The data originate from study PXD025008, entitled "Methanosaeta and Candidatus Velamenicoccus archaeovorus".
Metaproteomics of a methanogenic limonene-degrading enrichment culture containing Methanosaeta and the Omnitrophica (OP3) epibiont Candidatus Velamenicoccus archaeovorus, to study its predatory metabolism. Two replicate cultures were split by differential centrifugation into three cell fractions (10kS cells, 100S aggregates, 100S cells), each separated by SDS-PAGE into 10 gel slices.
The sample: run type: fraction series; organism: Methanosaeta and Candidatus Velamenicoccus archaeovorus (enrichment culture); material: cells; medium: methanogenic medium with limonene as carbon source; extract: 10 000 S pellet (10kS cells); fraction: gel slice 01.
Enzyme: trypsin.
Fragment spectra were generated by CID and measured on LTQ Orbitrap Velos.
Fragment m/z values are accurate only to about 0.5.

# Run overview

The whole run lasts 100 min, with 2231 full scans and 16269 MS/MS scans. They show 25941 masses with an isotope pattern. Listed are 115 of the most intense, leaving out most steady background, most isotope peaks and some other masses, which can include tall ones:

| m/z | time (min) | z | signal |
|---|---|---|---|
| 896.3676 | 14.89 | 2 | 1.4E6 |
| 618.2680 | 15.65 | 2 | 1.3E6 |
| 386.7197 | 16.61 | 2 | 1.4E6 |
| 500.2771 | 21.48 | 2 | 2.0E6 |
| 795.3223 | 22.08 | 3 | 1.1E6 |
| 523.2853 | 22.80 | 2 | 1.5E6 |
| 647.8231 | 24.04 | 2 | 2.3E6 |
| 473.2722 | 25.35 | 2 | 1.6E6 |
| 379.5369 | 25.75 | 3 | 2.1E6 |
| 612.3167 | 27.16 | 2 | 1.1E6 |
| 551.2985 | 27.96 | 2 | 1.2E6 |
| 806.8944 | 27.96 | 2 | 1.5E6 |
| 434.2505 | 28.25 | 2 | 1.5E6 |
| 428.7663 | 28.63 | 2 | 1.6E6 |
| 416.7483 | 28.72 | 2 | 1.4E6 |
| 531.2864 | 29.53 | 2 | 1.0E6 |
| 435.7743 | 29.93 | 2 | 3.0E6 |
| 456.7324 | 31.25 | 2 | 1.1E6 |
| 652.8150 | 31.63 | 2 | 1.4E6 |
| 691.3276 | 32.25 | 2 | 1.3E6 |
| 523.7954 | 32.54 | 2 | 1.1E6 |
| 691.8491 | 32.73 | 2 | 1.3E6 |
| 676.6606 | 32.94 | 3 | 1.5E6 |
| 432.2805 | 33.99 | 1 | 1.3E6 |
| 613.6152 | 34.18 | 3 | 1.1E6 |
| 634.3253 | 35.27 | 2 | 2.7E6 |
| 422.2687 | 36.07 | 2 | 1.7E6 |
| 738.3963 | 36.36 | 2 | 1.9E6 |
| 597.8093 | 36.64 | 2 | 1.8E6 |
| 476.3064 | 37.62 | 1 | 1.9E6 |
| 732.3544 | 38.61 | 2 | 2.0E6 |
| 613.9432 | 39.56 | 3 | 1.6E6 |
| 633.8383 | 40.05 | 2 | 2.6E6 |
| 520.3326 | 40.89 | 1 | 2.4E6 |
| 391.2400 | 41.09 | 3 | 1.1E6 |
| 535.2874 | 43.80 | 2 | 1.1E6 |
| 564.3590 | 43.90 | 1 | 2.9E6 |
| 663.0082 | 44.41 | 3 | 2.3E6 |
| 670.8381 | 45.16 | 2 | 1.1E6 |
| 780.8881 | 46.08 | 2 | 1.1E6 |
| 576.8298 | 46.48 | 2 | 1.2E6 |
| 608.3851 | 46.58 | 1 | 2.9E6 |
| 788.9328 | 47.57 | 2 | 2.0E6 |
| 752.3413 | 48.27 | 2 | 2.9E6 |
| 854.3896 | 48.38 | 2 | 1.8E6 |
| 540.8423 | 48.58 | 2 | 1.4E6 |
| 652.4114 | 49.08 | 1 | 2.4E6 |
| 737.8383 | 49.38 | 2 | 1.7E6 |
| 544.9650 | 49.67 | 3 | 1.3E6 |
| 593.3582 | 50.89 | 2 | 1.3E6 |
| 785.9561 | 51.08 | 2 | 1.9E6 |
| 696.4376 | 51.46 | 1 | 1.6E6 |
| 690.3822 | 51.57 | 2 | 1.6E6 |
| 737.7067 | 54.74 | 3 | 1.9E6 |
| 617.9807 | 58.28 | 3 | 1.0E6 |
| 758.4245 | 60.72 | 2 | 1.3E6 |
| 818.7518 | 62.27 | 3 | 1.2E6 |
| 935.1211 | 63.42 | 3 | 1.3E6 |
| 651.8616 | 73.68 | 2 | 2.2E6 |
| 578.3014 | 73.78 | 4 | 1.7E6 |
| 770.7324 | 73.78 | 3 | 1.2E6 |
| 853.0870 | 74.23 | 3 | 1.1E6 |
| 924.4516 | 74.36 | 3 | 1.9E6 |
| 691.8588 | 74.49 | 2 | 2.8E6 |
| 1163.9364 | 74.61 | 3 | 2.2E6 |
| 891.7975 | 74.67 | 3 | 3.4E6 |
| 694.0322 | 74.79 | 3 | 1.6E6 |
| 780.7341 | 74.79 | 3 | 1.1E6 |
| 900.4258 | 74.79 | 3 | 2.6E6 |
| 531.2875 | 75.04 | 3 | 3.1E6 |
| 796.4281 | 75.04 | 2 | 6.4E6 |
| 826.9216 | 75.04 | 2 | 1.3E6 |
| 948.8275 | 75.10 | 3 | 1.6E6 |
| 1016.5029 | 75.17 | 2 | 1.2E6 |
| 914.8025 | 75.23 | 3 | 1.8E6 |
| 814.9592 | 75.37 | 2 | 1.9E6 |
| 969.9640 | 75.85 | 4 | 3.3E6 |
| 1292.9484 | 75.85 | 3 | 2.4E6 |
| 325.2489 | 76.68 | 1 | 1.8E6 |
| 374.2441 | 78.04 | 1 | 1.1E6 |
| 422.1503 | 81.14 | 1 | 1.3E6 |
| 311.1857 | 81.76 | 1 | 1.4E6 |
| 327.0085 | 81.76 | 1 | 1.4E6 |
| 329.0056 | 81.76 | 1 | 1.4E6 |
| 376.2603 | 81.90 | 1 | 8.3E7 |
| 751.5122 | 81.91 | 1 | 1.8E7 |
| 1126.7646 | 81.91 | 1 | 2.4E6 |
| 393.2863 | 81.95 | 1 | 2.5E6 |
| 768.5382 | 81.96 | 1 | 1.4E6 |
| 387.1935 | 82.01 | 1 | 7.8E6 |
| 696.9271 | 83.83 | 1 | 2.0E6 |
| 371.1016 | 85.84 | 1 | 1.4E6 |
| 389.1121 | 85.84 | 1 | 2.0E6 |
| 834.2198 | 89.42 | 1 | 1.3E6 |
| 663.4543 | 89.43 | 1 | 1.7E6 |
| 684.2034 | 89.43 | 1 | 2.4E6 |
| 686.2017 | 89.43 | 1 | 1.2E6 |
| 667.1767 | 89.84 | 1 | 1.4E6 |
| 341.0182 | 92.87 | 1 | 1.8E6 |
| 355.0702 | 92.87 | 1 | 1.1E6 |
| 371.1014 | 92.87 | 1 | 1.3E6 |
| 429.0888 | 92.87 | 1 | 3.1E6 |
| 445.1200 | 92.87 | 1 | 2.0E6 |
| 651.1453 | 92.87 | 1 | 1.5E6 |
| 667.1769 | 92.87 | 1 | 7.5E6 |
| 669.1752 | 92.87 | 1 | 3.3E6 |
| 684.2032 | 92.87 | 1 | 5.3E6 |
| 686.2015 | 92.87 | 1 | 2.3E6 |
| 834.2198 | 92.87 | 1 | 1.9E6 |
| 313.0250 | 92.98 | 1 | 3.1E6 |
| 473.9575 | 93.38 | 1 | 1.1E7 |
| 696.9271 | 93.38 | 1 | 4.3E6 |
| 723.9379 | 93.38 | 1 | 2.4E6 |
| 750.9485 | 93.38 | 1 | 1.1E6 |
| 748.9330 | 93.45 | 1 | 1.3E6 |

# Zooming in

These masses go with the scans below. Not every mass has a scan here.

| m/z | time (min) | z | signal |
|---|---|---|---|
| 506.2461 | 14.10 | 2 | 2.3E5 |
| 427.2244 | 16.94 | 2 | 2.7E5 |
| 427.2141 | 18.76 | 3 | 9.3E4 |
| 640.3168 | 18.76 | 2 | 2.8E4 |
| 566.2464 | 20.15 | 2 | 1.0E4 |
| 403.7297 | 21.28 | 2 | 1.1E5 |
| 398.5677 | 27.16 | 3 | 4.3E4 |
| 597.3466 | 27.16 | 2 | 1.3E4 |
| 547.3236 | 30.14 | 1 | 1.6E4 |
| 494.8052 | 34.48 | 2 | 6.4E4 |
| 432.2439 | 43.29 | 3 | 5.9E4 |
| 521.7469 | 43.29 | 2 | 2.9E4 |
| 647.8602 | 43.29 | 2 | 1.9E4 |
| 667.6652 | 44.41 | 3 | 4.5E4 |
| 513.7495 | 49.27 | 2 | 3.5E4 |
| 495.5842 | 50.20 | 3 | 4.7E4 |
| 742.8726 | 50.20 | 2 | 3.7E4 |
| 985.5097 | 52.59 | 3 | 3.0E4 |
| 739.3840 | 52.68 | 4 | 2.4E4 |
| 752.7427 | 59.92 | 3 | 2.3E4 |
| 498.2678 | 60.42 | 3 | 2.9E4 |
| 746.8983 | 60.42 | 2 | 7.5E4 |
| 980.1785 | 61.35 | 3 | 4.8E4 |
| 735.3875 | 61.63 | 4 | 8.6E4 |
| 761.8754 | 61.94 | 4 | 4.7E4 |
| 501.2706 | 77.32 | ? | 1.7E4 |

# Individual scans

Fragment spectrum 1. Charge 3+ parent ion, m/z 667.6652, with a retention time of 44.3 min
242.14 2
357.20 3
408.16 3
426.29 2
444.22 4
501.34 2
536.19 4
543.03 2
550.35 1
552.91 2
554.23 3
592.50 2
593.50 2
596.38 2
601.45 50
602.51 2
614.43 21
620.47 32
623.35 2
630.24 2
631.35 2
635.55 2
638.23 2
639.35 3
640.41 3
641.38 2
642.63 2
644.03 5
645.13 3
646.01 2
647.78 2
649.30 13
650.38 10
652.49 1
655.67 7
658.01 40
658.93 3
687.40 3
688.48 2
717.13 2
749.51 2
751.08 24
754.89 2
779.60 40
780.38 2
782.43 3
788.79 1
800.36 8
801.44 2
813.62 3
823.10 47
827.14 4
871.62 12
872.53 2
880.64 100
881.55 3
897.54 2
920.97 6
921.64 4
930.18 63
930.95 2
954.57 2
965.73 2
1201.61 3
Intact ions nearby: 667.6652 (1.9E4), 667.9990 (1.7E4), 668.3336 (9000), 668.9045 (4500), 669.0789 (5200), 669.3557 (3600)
Proposed peptides:
  AAVDSGWIPYSHQVGQTGK (high)
Ions assigned:
242.14	b3
357.20	b4
426.29	b5-H2O
444.22	b5
501.34	b6
552.91	y10++
601.45	y11++
614.43	y17-H2O+++
620.47	y17+++
649.30	y12-H2O++ or y12-NH3++
658.01	y12++
687.40	b7
688.48	b7 isotope
751.08	y13++
779.60	y14++
782.43	b8-H2O
800.36	b8
801.44	b8 isotope
823.10	y15++
871.62	y16-H2O++
880.64	y16++
897.54	b9
930.18	y17++
1201.61	y11

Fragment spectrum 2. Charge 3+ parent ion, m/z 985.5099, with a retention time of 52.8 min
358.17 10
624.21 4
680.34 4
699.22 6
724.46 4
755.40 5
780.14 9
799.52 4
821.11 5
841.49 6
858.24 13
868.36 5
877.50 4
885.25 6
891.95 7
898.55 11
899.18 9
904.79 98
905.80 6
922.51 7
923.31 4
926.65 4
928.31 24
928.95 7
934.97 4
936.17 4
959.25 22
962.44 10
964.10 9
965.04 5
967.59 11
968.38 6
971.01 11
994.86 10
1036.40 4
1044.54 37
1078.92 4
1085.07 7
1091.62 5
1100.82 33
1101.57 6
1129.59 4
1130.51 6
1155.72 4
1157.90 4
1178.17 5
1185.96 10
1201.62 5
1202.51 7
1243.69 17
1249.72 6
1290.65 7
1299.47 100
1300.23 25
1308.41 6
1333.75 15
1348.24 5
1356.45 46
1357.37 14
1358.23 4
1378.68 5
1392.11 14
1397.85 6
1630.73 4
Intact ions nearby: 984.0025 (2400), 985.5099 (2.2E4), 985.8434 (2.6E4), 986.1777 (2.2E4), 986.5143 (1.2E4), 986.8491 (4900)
Proposed peptides:
  TAAPEDGIIVATTRPETM[Oxidation]LGDTAVAVNPK (fairly high)
Ions assigned:
358.17	y3
624.21	b7-H2O
680.34	y7-H2O
699.22	b14++
755.40	b8
780.14	y15++
799.52	y8
858.24	y16++
868.36	b9
904.79	y26+++
928.31	y27+++
936.17	b18++
959.25	y18++
967.59	b10
994.86	y19++
1044.54	y20++
1091.62	y21-H2O++
1100.82	y21++
1185.96	y23++
1249.72	b25++
1299.47	b26++
1356.45	y26++ or b27++
1378.68	b14-H2O
1392.11	y27++

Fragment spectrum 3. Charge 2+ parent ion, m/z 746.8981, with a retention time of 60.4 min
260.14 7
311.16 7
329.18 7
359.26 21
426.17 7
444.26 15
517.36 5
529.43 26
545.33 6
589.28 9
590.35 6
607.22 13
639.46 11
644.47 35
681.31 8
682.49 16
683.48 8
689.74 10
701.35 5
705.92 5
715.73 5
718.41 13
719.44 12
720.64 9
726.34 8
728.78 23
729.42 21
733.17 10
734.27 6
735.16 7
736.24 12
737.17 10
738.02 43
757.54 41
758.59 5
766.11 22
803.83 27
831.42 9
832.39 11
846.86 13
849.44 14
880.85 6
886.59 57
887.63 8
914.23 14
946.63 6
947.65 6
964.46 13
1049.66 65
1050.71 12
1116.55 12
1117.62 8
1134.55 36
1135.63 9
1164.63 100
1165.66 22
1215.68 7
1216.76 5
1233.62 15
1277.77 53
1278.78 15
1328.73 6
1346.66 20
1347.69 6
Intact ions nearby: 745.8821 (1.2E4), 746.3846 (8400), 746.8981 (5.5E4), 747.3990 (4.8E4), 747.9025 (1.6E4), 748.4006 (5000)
Proposed peptides:
  NTLDYEIDGIVIK (high)
Ions assigned:
260.14	y2
311.16	b3-H2O
329.18	b3
359.26	y3
426.17	b4-H2O
444.26	b4
529.43	y5
589.28	b5-H2O
607.22	b5
639.46	y11++
644.47	y6
718.41	b6-H2O
736.24	b6
738.02	prec-H2O++
757.54	y7
758.59	y7 isotope
831.42	b7-H2O
832.39	b7-NH3
849.44	b7
886.59	y8
887.63	y8 isotope
964.46	b8
1049.66	y9
1050.71	y9 isotope
1116.55	b10-H2O
1117.62	b10-H2O isotope
1134.55	b10
1135.63	b10 isotope
1164.63	y10
1165.66	y10 isotope
1215.68	b11-H2O
1233.62	b11
1277.77	y11
1278.78	y11 isotope
1328.73	b12-H2O
1346.66	b12
1347.69	b12 isotope

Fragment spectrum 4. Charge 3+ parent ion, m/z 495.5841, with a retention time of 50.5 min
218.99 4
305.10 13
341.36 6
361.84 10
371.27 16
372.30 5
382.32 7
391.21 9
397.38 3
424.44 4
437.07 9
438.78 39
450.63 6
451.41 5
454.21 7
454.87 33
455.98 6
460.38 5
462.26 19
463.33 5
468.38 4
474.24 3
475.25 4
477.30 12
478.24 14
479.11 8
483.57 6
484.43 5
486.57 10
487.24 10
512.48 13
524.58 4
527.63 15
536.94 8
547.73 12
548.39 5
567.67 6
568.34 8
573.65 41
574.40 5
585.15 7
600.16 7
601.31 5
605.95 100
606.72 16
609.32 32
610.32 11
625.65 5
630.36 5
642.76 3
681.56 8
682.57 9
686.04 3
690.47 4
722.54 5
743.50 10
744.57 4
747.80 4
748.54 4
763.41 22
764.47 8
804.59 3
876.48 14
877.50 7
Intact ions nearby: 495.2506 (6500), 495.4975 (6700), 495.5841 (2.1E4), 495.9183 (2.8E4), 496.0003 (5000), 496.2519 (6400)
Proposed peptides:
  DAKGDIYIFADTR (high)
Ions assigned:
305.10	y5++
361.84	y6++
382.32	b7++
391.21	y3
438.78	b8++
462.26	y4
463.33	y4 isotope
487.24	b5
512.48	b9++
547.73	b10++
609.32	y5
610.32	y5 isotope
722.54	y6
763.41	b7
764.47	b7 isotope
876.48	b8
877.50	b8 isotope

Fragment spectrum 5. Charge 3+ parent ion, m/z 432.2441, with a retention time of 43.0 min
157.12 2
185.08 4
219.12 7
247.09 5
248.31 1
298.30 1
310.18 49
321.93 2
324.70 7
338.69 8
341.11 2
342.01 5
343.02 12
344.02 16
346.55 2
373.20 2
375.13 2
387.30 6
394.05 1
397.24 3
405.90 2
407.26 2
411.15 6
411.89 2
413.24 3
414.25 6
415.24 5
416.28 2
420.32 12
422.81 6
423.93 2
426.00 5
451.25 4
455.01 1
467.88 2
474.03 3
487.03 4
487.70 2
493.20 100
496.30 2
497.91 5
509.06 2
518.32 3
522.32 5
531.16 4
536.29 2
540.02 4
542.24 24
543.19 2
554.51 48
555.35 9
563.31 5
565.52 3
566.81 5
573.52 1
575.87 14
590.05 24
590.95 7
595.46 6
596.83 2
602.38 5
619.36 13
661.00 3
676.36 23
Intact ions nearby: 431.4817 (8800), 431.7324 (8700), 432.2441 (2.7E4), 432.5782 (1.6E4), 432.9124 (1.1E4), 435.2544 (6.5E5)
Proposed peptides:
  YKGVDIPAYIR (high)
Ions assigned:
310.18	y5++
338.69	b6++
420.32	a4
451.25	y3
493.20	y9-H2O++
522.32	y4
563.31	b5
619.36	y5
676.36	b6

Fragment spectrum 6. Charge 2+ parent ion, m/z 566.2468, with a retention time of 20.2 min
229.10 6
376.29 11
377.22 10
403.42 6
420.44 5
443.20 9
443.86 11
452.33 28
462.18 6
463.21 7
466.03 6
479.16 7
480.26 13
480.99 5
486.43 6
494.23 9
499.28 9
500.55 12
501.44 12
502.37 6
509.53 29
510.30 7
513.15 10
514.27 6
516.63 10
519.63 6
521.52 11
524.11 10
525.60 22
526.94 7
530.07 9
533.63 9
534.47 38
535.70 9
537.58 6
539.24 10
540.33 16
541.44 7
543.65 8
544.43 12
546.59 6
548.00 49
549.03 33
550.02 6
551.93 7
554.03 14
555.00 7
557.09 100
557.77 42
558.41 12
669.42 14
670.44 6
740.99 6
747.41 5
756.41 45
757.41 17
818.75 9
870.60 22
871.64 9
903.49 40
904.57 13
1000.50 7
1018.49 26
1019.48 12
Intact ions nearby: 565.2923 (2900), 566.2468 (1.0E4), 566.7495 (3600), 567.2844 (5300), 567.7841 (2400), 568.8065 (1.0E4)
Proposed peptides:
  IDM[Oxidation]SEYTEK (high)
Ions assigned:
229.10	b2
376.29	b3
452.33	y7++
463.21	b4
540.33	y4
541.44	y4 isotope
557.09	prec-H2O++
669.42	y5
670.44	y5 isotope
756.41	y6
757.41	y6 isotope
903.49	y7
904.57	y7 isotope
1000.50	y8-H2O
1018.49	y8
1019.48	y8 isotope

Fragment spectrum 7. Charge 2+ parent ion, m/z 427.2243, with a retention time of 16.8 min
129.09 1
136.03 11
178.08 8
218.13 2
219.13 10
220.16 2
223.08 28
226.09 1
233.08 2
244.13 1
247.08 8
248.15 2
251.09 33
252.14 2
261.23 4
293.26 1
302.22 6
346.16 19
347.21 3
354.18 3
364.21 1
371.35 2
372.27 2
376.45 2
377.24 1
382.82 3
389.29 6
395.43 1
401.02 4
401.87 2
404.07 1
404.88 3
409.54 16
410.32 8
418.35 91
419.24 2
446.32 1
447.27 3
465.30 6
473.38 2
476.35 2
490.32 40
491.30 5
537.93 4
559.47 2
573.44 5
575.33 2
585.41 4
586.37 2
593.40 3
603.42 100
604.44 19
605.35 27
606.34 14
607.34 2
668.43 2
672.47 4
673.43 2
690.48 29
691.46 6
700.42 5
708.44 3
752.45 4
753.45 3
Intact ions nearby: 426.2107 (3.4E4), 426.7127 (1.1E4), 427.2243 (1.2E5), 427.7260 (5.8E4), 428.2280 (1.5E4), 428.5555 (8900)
Proposed peptides:
  YSLTQNK (high)
Ions assigned:
223.08	a2
233.08	b2-H2O
251.09	b2
261.23	y2
302.22	y5++
346.16	b3-H2O
389.29	y3
418.35	prec-H2O++
447.27	b4-H2O
465.30	b4
490.32	y4
491.30	y4 isotope
575.33	b5-H2O
585.41	y5-H2O
593.40	b5
603.42	y5
604.44	y5 isotope
672.47	y6-H2O
690.48	y6
691.46	y6 isotope

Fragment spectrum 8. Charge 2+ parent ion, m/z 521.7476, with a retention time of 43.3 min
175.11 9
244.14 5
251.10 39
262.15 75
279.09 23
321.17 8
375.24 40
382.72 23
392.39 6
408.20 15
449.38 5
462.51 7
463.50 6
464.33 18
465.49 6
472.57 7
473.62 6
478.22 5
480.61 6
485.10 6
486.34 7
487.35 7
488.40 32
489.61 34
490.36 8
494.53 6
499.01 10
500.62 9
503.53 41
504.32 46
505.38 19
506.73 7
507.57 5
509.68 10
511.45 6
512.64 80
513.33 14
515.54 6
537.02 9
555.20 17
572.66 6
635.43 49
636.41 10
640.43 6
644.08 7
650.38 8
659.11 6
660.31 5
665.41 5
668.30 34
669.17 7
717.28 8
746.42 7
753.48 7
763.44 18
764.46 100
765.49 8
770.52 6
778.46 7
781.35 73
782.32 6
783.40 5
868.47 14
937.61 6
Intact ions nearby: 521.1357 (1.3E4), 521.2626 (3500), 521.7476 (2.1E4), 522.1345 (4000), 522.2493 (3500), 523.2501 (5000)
Proposed peptides:
  DYEM[Oxidation]LLSR (high)
Ions assigned:
175.11	y1
244.14	y2-H2O
251.10	a2
262.15	y2
279.09	b2
375.24	y3
382.72	y6++
408.20	b3
464.33	y7++
488.40	y4
512.64	prec-H2O++
555.20	b4
635.43	y5
636.41	y5 isotope
650.38	b5-H2O
668.30	b5
669.17	b5 isotope
746.42	y6-H2O
763.44	b6-H2O
764.46	y6
765.49	y6 isotope
781.35	b6
782.32	b6 isotope
868.47	b7

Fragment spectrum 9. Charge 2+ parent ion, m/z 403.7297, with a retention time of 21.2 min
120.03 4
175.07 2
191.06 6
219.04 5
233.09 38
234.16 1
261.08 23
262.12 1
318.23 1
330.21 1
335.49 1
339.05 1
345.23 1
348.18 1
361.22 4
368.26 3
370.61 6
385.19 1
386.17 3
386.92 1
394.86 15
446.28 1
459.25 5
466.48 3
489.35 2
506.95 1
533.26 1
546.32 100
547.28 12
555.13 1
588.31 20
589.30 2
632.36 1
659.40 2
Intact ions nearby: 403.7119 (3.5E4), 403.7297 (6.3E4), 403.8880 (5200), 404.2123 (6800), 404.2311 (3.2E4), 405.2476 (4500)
Proposed peptides:
  FIGQSVR (high)
Ions assigned:
233.09	a2
261.08	b2
361.22	y3
394.86	prec-H2O++
489.35	y4
546.32	y5
547.28	y5 isotope

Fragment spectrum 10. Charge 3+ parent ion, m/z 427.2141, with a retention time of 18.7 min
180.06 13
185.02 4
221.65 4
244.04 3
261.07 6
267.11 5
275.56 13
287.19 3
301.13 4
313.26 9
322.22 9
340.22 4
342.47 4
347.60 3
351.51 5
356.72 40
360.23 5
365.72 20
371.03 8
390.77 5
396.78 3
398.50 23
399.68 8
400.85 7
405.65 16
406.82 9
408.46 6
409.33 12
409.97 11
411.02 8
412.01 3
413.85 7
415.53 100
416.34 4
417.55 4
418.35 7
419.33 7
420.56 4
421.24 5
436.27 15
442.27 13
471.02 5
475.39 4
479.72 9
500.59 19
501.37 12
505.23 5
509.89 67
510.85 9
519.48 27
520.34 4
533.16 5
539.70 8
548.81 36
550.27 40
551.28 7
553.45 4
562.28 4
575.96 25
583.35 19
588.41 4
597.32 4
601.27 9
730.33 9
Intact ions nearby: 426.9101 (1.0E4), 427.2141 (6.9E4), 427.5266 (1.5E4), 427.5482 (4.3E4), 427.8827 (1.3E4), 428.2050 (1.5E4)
Proposed peptides:
  KIEETENNFR (high)
Ions assigned:
301.13	b5++
322.22	y2
340.22	y5++
356.72	b6-H2O++
365.72	b6++
390.77	y6++
436.27	y3
479.72	b8++
550.27	y4
551.28	y4 isotope
583.35	b5-H2O
601.27	b5
730.33	b6

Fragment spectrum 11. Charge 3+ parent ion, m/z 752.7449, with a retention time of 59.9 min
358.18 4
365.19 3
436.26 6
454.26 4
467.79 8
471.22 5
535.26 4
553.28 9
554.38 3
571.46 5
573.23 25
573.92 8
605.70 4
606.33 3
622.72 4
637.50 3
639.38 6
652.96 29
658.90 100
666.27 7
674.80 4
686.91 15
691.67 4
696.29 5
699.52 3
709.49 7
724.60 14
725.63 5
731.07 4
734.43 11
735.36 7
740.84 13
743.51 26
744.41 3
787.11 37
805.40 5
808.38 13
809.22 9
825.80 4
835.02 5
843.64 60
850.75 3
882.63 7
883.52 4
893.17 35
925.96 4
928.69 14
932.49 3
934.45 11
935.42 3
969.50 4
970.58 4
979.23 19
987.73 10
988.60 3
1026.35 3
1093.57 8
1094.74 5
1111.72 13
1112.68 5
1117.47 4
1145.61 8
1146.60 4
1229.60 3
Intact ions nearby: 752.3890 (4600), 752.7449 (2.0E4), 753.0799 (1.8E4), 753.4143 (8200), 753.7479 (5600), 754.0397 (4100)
Proposed peptides:
  EGLTAVISLKVPNPQFEGQTK (high)
Ions assigned:
454.26	b5-H2O
467.79	y8++
553.28	b6-H2O
554.38	b6-H2O isotope
571.46	b6
573.23	y10++
652.96	b13-H2O++
686.91	y12++
709.49	y6
734.43	y13-H2O++
743.51	y13++ or a8
787.11	y14++
843.64	y15++
893.17	y16++
928.69	y17++
934.45	y8
935.42	y8 isotope
979.23	y18++
1111.72	b11
1112.68	b11 isotope
1145.61	y10
1146.60	y10 isotope

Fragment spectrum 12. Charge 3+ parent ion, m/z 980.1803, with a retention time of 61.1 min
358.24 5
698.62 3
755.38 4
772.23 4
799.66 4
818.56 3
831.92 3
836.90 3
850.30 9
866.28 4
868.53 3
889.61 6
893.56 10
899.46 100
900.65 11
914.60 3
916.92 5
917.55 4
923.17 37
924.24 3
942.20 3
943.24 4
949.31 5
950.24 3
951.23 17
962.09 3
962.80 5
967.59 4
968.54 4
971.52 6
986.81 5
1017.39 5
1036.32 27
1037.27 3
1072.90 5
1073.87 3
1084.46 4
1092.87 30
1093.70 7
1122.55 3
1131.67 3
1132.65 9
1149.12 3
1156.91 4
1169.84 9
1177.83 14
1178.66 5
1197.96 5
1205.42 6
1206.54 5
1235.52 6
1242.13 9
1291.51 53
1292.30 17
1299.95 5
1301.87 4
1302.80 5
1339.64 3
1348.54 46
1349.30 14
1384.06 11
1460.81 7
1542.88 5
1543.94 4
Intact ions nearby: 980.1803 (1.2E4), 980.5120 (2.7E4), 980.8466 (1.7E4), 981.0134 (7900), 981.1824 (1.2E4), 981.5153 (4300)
Against scan 2, this peptide measures about 15.99 Da lighter. Shared peaks include scan 2's b8, b9, b10, y3 and y8. Shifted by that mass, divided by the ion's charge: that scan's b25++ to 1242.13, b26++ to 1291.51, y18++ to 951.23, y19++ to 986.81, y20++ to 1036.32.
Proposed peptides:
  TAAPEDGIIVATTRPETMLGDTAVAVNPK (high)
Ions assigned:
358.24	y3
755.38	b8
799.66	y8
850.30	y16++ or b9-H2O
868.53	b9
899.46	y26+++
914.60	y9
923.17	y27+++
951.23	y18++
967.59	b10
971.52	y10
986.81	y19++
1036.32	y20++
1084.46	y11
1092.87	y21++
1149.12	y22++
1177.83	y23++
1242.13	b25++
1291.51	b26++
1299.95	y25++
1348.54	y26++ or b27++
1384.06	y27++
1542.88	y15
1543.94	y15 isotope

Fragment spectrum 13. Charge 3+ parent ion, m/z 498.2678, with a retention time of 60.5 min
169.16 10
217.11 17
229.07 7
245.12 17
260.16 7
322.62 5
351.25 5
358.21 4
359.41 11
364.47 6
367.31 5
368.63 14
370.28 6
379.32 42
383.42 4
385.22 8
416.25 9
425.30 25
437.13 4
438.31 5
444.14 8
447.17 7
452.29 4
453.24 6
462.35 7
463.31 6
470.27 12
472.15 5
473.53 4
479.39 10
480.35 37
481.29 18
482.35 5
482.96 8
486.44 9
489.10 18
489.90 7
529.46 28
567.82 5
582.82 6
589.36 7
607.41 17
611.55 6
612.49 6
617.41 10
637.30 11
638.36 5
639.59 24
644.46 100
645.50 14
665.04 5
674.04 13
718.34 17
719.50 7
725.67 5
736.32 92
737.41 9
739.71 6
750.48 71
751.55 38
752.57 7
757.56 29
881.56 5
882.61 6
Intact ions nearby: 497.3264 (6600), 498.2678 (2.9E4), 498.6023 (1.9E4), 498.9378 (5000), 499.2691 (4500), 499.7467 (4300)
The same neutral mass as scan 3, in a different charge state and at about the same time. The peaks in common include that scan's b5, b6, y3, y5, y6, y7 and y11++.
Proposed peptides:
  NTLDYEIDGIVIK (high)
Ions assigned:
359.41	y3
368.63	b6++
379.32	y7++
416.25	a4 or b7-H2O++
425.30	b7++
444.14	y8++ or b4
482.96	b8++
529.46	y5
567.82	b10++
582.82	y10++
589.36	b5-H2O
607.41	b5
617.41	b11++
639.59	y11++
644.46	y6
645.50	y6 isotope
674.04	b12++
718.34	b6-H2O
719.50	b6-H2O isotope
736.32	b6
737.41	b6 isotope
757.56	y7

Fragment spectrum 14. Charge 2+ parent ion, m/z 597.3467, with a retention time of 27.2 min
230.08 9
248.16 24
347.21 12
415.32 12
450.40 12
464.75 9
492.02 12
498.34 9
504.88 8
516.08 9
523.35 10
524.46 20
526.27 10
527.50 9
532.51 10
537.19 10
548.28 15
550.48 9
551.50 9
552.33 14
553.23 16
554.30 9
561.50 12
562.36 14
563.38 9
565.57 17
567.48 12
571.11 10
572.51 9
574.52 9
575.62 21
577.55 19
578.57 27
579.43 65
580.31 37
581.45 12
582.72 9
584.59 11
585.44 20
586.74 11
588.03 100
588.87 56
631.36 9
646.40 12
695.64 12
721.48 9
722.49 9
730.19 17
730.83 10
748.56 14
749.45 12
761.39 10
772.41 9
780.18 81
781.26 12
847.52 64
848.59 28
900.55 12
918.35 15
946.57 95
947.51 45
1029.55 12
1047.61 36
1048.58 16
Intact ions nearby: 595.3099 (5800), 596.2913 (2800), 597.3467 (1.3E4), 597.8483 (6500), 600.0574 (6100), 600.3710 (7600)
Proposed peptides:
  YLRDVTVVTK (high)
Ions assigned:
248.16	y2
347.21	y3
415.32	b3-H2O
548.28	b4
588.03	prec-H2O++
646.40	y6
748.56	b6
761.39	y7
847.52	b7
848.59	b7 isotope
900.55	y8-NH3
946.57	b8
947.51	b8 isotope
1029.55	b9-H2O
1047.61	b9
1048.58	b9 isotope

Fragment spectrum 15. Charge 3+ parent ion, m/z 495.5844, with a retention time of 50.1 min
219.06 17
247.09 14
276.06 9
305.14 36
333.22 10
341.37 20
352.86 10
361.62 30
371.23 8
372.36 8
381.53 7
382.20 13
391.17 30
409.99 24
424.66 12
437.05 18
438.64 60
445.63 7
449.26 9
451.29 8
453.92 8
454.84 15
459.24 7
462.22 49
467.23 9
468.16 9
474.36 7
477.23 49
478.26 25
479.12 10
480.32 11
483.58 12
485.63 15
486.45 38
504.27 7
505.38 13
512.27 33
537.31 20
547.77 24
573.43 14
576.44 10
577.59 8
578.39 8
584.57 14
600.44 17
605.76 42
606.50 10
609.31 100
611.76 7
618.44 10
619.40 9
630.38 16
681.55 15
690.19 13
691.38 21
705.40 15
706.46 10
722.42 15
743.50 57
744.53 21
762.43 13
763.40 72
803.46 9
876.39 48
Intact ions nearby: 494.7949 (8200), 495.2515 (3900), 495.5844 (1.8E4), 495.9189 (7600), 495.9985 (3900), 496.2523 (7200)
The same precursor as scan 4 and at about the same time. Shared peaks include that scan's b9++, b10++, y3, y4, y5, y5++, y6 and y6++.
Proposed peptides:
  DAKGDIYIFADTR (high)
Ions assigned:
276.06	y2
305.14	y5++
361.62	y6++
382.20	b7++
391.17	y3
438.64	b8++
459.24	a5
462.22	y4
512.27	b9++
547.77	b10++
605.76	b11++
609.31	y5
705.40	y6-NH3
722.42	y6
763.40	b7
876.39	b8

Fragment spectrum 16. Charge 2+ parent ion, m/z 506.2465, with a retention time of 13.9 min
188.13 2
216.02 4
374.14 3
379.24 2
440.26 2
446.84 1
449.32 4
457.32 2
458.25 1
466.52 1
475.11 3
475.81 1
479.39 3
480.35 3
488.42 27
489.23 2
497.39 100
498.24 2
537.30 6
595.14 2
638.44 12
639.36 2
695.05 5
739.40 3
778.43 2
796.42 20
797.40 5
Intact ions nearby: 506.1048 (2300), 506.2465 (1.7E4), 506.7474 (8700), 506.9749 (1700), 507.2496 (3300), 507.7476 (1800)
Proposed peptides:
  NTGTTGTGFR (high)
Ions assigned:
188.13	a2
216.02	b2
374.14	b4
379.24	y3
440.26	y9-H2O++
449.32	y9++
457.32	b5-H2O
475.11	b5
497.39	prec-H2O++
537.30	y5
638.44	y6
639.36	y6 isotope
739.40	y7
778.43	y8-H2O
796.42	y8
797.40	y8 isotope

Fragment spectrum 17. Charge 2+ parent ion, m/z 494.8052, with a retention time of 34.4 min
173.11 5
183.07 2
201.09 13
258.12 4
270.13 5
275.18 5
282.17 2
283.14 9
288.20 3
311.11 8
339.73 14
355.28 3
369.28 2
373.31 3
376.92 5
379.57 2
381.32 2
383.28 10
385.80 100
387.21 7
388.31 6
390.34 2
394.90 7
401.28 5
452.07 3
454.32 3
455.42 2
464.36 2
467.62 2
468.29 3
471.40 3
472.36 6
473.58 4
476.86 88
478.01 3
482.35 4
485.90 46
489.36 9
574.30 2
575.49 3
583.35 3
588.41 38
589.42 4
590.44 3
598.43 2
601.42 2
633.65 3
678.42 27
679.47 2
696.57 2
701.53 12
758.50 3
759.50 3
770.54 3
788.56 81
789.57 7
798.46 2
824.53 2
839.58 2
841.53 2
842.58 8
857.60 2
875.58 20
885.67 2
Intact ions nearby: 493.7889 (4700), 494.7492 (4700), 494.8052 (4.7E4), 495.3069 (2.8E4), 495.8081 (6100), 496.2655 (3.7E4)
Proposed peptides:
  ISSLVTLQK (high)
Ions assigned:
173.11	a2
183.07	b2-H2O
201.09	b2
270.13	b3-H2O
275.18	y2
288.20	b3
373.31	a4
383.28	b4-H2O
385.80	y7-H2O++
388.31	y3
401.28	b4
471.40	y4-H2O
482.35	b5-H2O
485.90	prec-H2O++
489.36	y4
583.35	b6-H2O
588.41	y5
589.42	y5 isotope
601.42	b6
701.53	y6
770.54	y7-H2O
788.56	y7
789.57	y7 isotope
824.53	b8-H2O
842.58	b8
857.60	y8-H2O
875.58	y8

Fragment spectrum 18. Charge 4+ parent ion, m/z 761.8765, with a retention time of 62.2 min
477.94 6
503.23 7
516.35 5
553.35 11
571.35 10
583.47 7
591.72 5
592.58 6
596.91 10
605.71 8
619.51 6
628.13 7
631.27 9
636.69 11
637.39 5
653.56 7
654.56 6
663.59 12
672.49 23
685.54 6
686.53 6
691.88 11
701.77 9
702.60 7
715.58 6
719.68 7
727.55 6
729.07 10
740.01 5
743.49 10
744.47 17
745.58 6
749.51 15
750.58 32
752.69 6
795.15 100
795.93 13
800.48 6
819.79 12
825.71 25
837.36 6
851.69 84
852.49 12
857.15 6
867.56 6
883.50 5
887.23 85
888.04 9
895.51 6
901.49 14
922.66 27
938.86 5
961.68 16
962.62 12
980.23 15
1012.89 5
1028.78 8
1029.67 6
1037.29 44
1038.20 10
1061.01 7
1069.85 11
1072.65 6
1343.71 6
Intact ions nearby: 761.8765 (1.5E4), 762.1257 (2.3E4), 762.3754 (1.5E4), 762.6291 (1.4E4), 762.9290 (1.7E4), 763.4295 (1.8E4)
Proposed peptides:
  ETLNIDNTANDAALADFQVSVDIDKSHK (high)
Ions assigned:
553.35	b5-H2O
571.35	b5
672.49	b13++
691.88	y19+++
701.77	y12++
727.55	y6
729.07	b14++
795.15	y14++
800.48	b7
825.71	y23+++
851.69	y15++
883.50	b8-H2O
887.23	y16++
901.49	b8
922.66	y17++
980.23	y18++
1028.78	y9 or y19-NH3++
1037.29	y19++
1072.65	y20++
1343.71	b13

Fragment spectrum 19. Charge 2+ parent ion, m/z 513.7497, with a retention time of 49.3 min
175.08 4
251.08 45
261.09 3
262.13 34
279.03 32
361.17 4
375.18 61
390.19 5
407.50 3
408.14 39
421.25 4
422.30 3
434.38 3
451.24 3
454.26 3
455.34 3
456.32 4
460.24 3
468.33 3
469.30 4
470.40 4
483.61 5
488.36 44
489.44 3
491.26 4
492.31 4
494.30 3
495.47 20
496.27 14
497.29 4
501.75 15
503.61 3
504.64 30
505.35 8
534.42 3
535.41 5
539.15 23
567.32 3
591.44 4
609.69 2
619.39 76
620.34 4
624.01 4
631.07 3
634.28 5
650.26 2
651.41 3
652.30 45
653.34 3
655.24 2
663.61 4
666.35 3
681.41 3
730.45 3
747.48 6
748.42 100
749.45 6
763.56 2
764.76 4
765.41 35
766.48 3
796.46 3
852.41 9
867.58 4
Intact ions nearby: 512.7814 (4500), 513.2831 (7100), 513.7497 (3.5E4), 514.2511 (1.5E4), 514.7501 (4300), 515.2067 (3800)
Relative to scan 8, this peptide measures about 16.00 Da lighter. Shared peaks include that scan's b2, b3, y1, y2, y3 and y4. Moved by the same mass: that scan's b4 to 539.15, b5 to 652.30, b6 to 765.41, b7 to 852.41, y5 to 619.39.
Proposed peptides:
  DYEMLLSR (high)
Ions assigned:
175.08	y1
251.08	a2
261.09	b2-H2O
262.13	y2
279.03	b2
375.18	y3
390.19	b3-H2O
408.14	b3
488.36	y4
489.44	y4 isotope
504.64	prec-H2O++
539.15	b4
619.39	y5
620.34	y5 isotope
634.28	b5-H2O
652.30	b5
653.34	b5 isotope
730.45	y6-H2O
748.42	y6
749.45	y6 isotope
765.41	b6
766.48	b6 isotope
852.41	b7

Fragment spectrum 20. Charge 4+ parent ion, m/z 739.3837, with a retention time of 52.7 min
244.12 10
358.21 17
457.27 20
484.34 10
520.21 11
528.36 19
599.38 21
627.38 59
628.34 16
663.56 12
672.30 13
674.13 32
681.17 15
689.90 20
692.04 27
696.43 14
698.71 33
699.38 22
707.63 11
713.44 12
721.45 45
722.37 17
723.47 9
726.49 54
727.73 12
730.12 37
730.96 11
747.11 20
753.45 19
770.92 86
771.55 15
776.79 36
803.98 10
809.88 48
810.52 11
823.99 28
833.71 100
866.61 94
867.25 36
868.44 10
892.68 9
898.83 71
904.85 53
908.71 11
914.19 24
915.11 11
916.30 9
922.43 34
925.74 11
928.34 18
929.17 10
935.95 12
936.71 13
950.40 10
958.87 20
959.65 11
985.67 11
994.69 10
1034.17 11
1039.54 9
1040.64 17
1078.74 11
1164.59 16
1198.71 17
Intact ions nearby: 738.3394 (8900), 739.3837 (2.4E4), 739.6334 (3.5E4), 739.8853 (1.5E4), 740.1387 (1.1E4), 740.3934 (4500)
Same neutral mass as scan 2, in a different charge state and at about the same time. Shared peaks include that scan's b18++, y3, y18++, y19++, y26+++ and y27+++.
Proposed peptides:
  TAAPEDGIIVATTRPETM[Oxidation]LGDTAVAVNPK (high)
Ions assigned:
244.12	y2 or b3
358.21	y3
457.27	y4
528.36	y5
627.38	y6
628.34	y6 isotope
663.56	y19+++
689.90	b14-H2O++
698.71	b14++ or y7
904.85	y26+++
908.71	y17++
928.34	y27+++
935.95	b18++
958.87	y18++
994.69	y19++
1078.74	b21++
1164.59	b23++

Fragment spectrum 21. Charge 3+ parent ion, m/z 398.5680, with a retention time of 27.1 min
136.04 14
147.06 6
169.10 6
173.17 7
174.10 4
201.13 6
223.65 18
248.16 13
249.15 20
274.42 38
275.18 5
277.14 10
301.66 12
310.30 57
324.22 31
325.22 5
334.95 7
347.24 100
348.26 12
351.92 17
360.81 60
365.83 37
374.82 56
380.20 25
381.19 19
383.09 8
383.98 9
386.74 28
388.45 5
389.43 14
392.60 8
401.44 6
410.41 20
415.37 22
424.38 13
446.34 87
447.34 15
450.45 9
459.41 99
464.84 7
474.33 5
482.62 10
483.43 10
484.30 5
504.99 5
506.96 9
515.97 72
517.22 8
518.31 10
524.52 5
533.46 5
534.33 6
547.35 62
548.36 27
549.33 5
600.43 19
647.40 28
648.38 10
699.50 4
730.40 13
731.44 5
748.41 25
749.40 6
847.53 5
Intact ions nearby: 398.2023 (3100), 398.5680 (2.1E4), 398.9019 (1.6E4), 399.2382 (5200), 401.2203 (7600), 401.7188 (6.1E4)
The same neutral mass as scan 14, in a different charge state and at about the same time. Shared peaks include that scan's b6, b7, y2 and y3.
Proposed peptides:
  YLRDVTVVTK (high)
Ions assigned:
136.04	Imm-Y
147.06	y1
223.65	y4++
248.16	y2
249.15	a2
274.42	y5++
277.14	b2
347.24	y3
365.83	b6-H2O++
374.82	b6++
392.60	prec-H2O+++
415.37	b7-H2O++ or b3-H2O
424.38	b7++
446.34	y4
447.34	y4 isotope
450.45	y8-H2O++
459.41	y8++
464.84	b8-H2O++
506.96	y9-H2O++
515.97	y9++
524.52	b9++
547.35	y5
647.40	b5
648.38	b5 isotope
730.40	b6-H2O
748.41	b6
749.40	b6 isotope
847.53	b7

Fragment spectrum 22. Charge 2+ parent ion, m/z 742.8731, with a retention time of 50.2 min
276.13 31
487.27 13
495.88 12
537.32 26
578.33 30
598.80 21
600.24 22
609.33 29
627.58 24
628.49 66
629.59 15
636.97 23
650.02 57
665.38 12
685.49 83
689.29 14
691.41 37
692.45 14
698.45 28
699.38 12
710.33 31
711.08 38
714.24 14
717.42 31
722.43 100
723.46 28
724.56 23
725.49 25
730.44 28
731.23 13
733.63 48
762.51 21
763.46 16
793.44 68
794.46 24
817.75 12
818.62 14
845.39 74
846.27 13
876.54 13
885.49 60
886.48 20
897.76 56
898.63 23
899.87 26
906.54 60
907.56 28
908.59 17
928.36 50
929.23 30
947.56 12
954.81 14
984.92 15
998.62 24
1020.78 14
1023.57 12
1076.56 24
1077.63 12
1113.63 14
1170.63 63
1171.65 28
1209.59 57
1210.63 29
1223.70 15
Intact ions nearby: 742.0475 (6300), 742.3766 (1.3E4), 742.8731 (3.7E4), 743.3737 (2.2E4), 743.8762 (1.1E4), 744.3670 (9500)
The same neutral mass as scan 15, in a different charge state and at about the same time. The peaks in common include that scan's b8, y2, y5 and y6.
Proposed peptides:
  DAKGDIYIFADTR (high)
Ions assigned:
276.13	y2
487.27	b5
600.24	b6
609.33	y5
650.02	y11++
685.49	y12++
722.43	y6
723.46	y6 isotope
733.63	prec-H2O++
876.54	b8
885.49	y7
886.48	y7 isotope
998.62	y8
1023.57	b9
1076.56	b10-H2O
1077.63	b10-H2O isotope
1113.63	y9
1170.63	y10
1171.65	y10 isotope
1209.59	b11
1210.63	b11 isotope

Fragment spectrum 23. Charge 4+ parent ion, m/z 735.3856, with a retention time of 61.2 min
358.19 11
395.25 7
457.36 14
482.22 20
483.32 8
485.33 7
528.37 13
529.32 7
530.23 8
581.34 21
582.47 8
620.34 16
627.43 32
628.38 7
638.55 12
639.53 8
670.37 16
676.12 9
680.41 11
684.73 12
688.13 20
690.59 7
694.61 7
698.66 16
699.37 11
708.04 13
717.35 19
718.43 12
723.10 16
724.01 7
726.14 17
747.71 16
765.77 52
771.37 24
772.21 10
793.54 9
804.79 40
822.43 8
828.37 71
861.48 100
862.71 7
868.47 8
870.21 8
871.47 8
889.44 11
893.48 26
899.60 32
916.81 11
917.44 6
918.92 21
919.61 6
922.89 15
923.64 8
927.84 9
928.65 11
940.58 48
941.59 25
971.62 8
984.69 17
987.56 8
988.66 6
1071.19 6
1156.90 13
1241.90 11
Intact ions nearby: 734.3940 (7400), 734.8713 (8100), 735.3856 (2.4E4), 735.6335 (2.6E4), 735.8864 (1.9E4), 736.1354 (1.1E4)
Same neutral mass as scan 12, in a different charge state and at about the same time. The peaks in common include scan 12's b9, b25++, y3, y10 and y26+++.
Proposed peptides:
  TAAPEDGIIVATTRPETMLGDTAVAVNPK (fairly high)
Ions assigned:
358.19	y3
457.36	y4
528.37	y5
627.43	y6
628.38	y6 isotope
680.41	y7-H2O
698.66	y7
699.37	b14++
747.71	b15++
868.47	b9
899.60	y26+++
971.62	y10
984.69	b19++
1156.90	b23++
1241.90	b25++

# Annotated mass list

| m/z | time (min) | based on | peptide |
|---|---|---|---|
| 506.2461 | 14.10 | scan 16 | NTGTTGTGFR |
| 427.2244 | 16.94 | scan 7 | YSLTQNK |
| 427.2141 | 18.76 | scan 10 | KIEETENNFR |
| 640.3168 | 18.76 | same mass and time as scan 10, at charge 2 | KIEETENNFR |
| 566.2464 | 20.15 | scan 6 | IDM[Oxidation]SEYTEK |
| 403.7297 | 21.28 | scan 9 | FIGQSVR |
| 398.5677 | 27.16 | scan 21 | YLRDVTVVTK |
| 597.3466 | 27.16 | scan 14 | YLRDVTVVTK |
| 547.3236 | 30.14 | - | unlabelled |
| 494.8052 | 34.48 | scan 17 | ISSLVTLQK |
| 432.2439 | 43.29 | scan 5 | YKGVDIPAYIR |
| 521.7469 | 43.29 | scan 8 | DYEM[Oxidation]LLSR |
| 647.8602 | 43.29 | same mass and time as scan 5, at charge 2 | YKGVDIPAYIR |
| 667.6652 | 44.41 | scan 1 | AAVDSGWIPYSHQVGQTGK |
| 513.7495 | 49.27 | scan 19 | DYEMLLSR |
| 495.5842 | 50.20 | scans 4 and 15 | DAKGDIYIFADTR |
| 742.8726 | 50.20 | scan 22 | DAKGDIYIFADTR |
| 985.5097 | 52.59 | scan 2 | TAAPEDGIIVATTRPETM[Oxidation]LGDTAVAVNPK |
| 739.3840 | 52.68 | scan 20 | TAAPEDGIIVATTRPETM[Oxidation]LGDTAVAVNPK |
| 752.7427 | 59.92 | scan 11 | EGLTAVISLKVPNPQFEGQTK |
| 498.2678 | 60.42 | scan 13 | NTLDYEIDGIVIK |
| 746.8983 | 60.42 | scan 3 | NTLDYEIDGIVIK |
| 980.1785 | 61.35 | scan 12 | TAAPEDGIIVATTRPETMLGDTAVAVNPK |
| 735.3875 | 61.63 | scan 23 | TAAPEDGIIVATTRPETMLGDTAVAVNPK |
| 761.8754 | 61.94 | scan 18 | ETLNIDNTANDAALADFQVSVDIDKSHK |
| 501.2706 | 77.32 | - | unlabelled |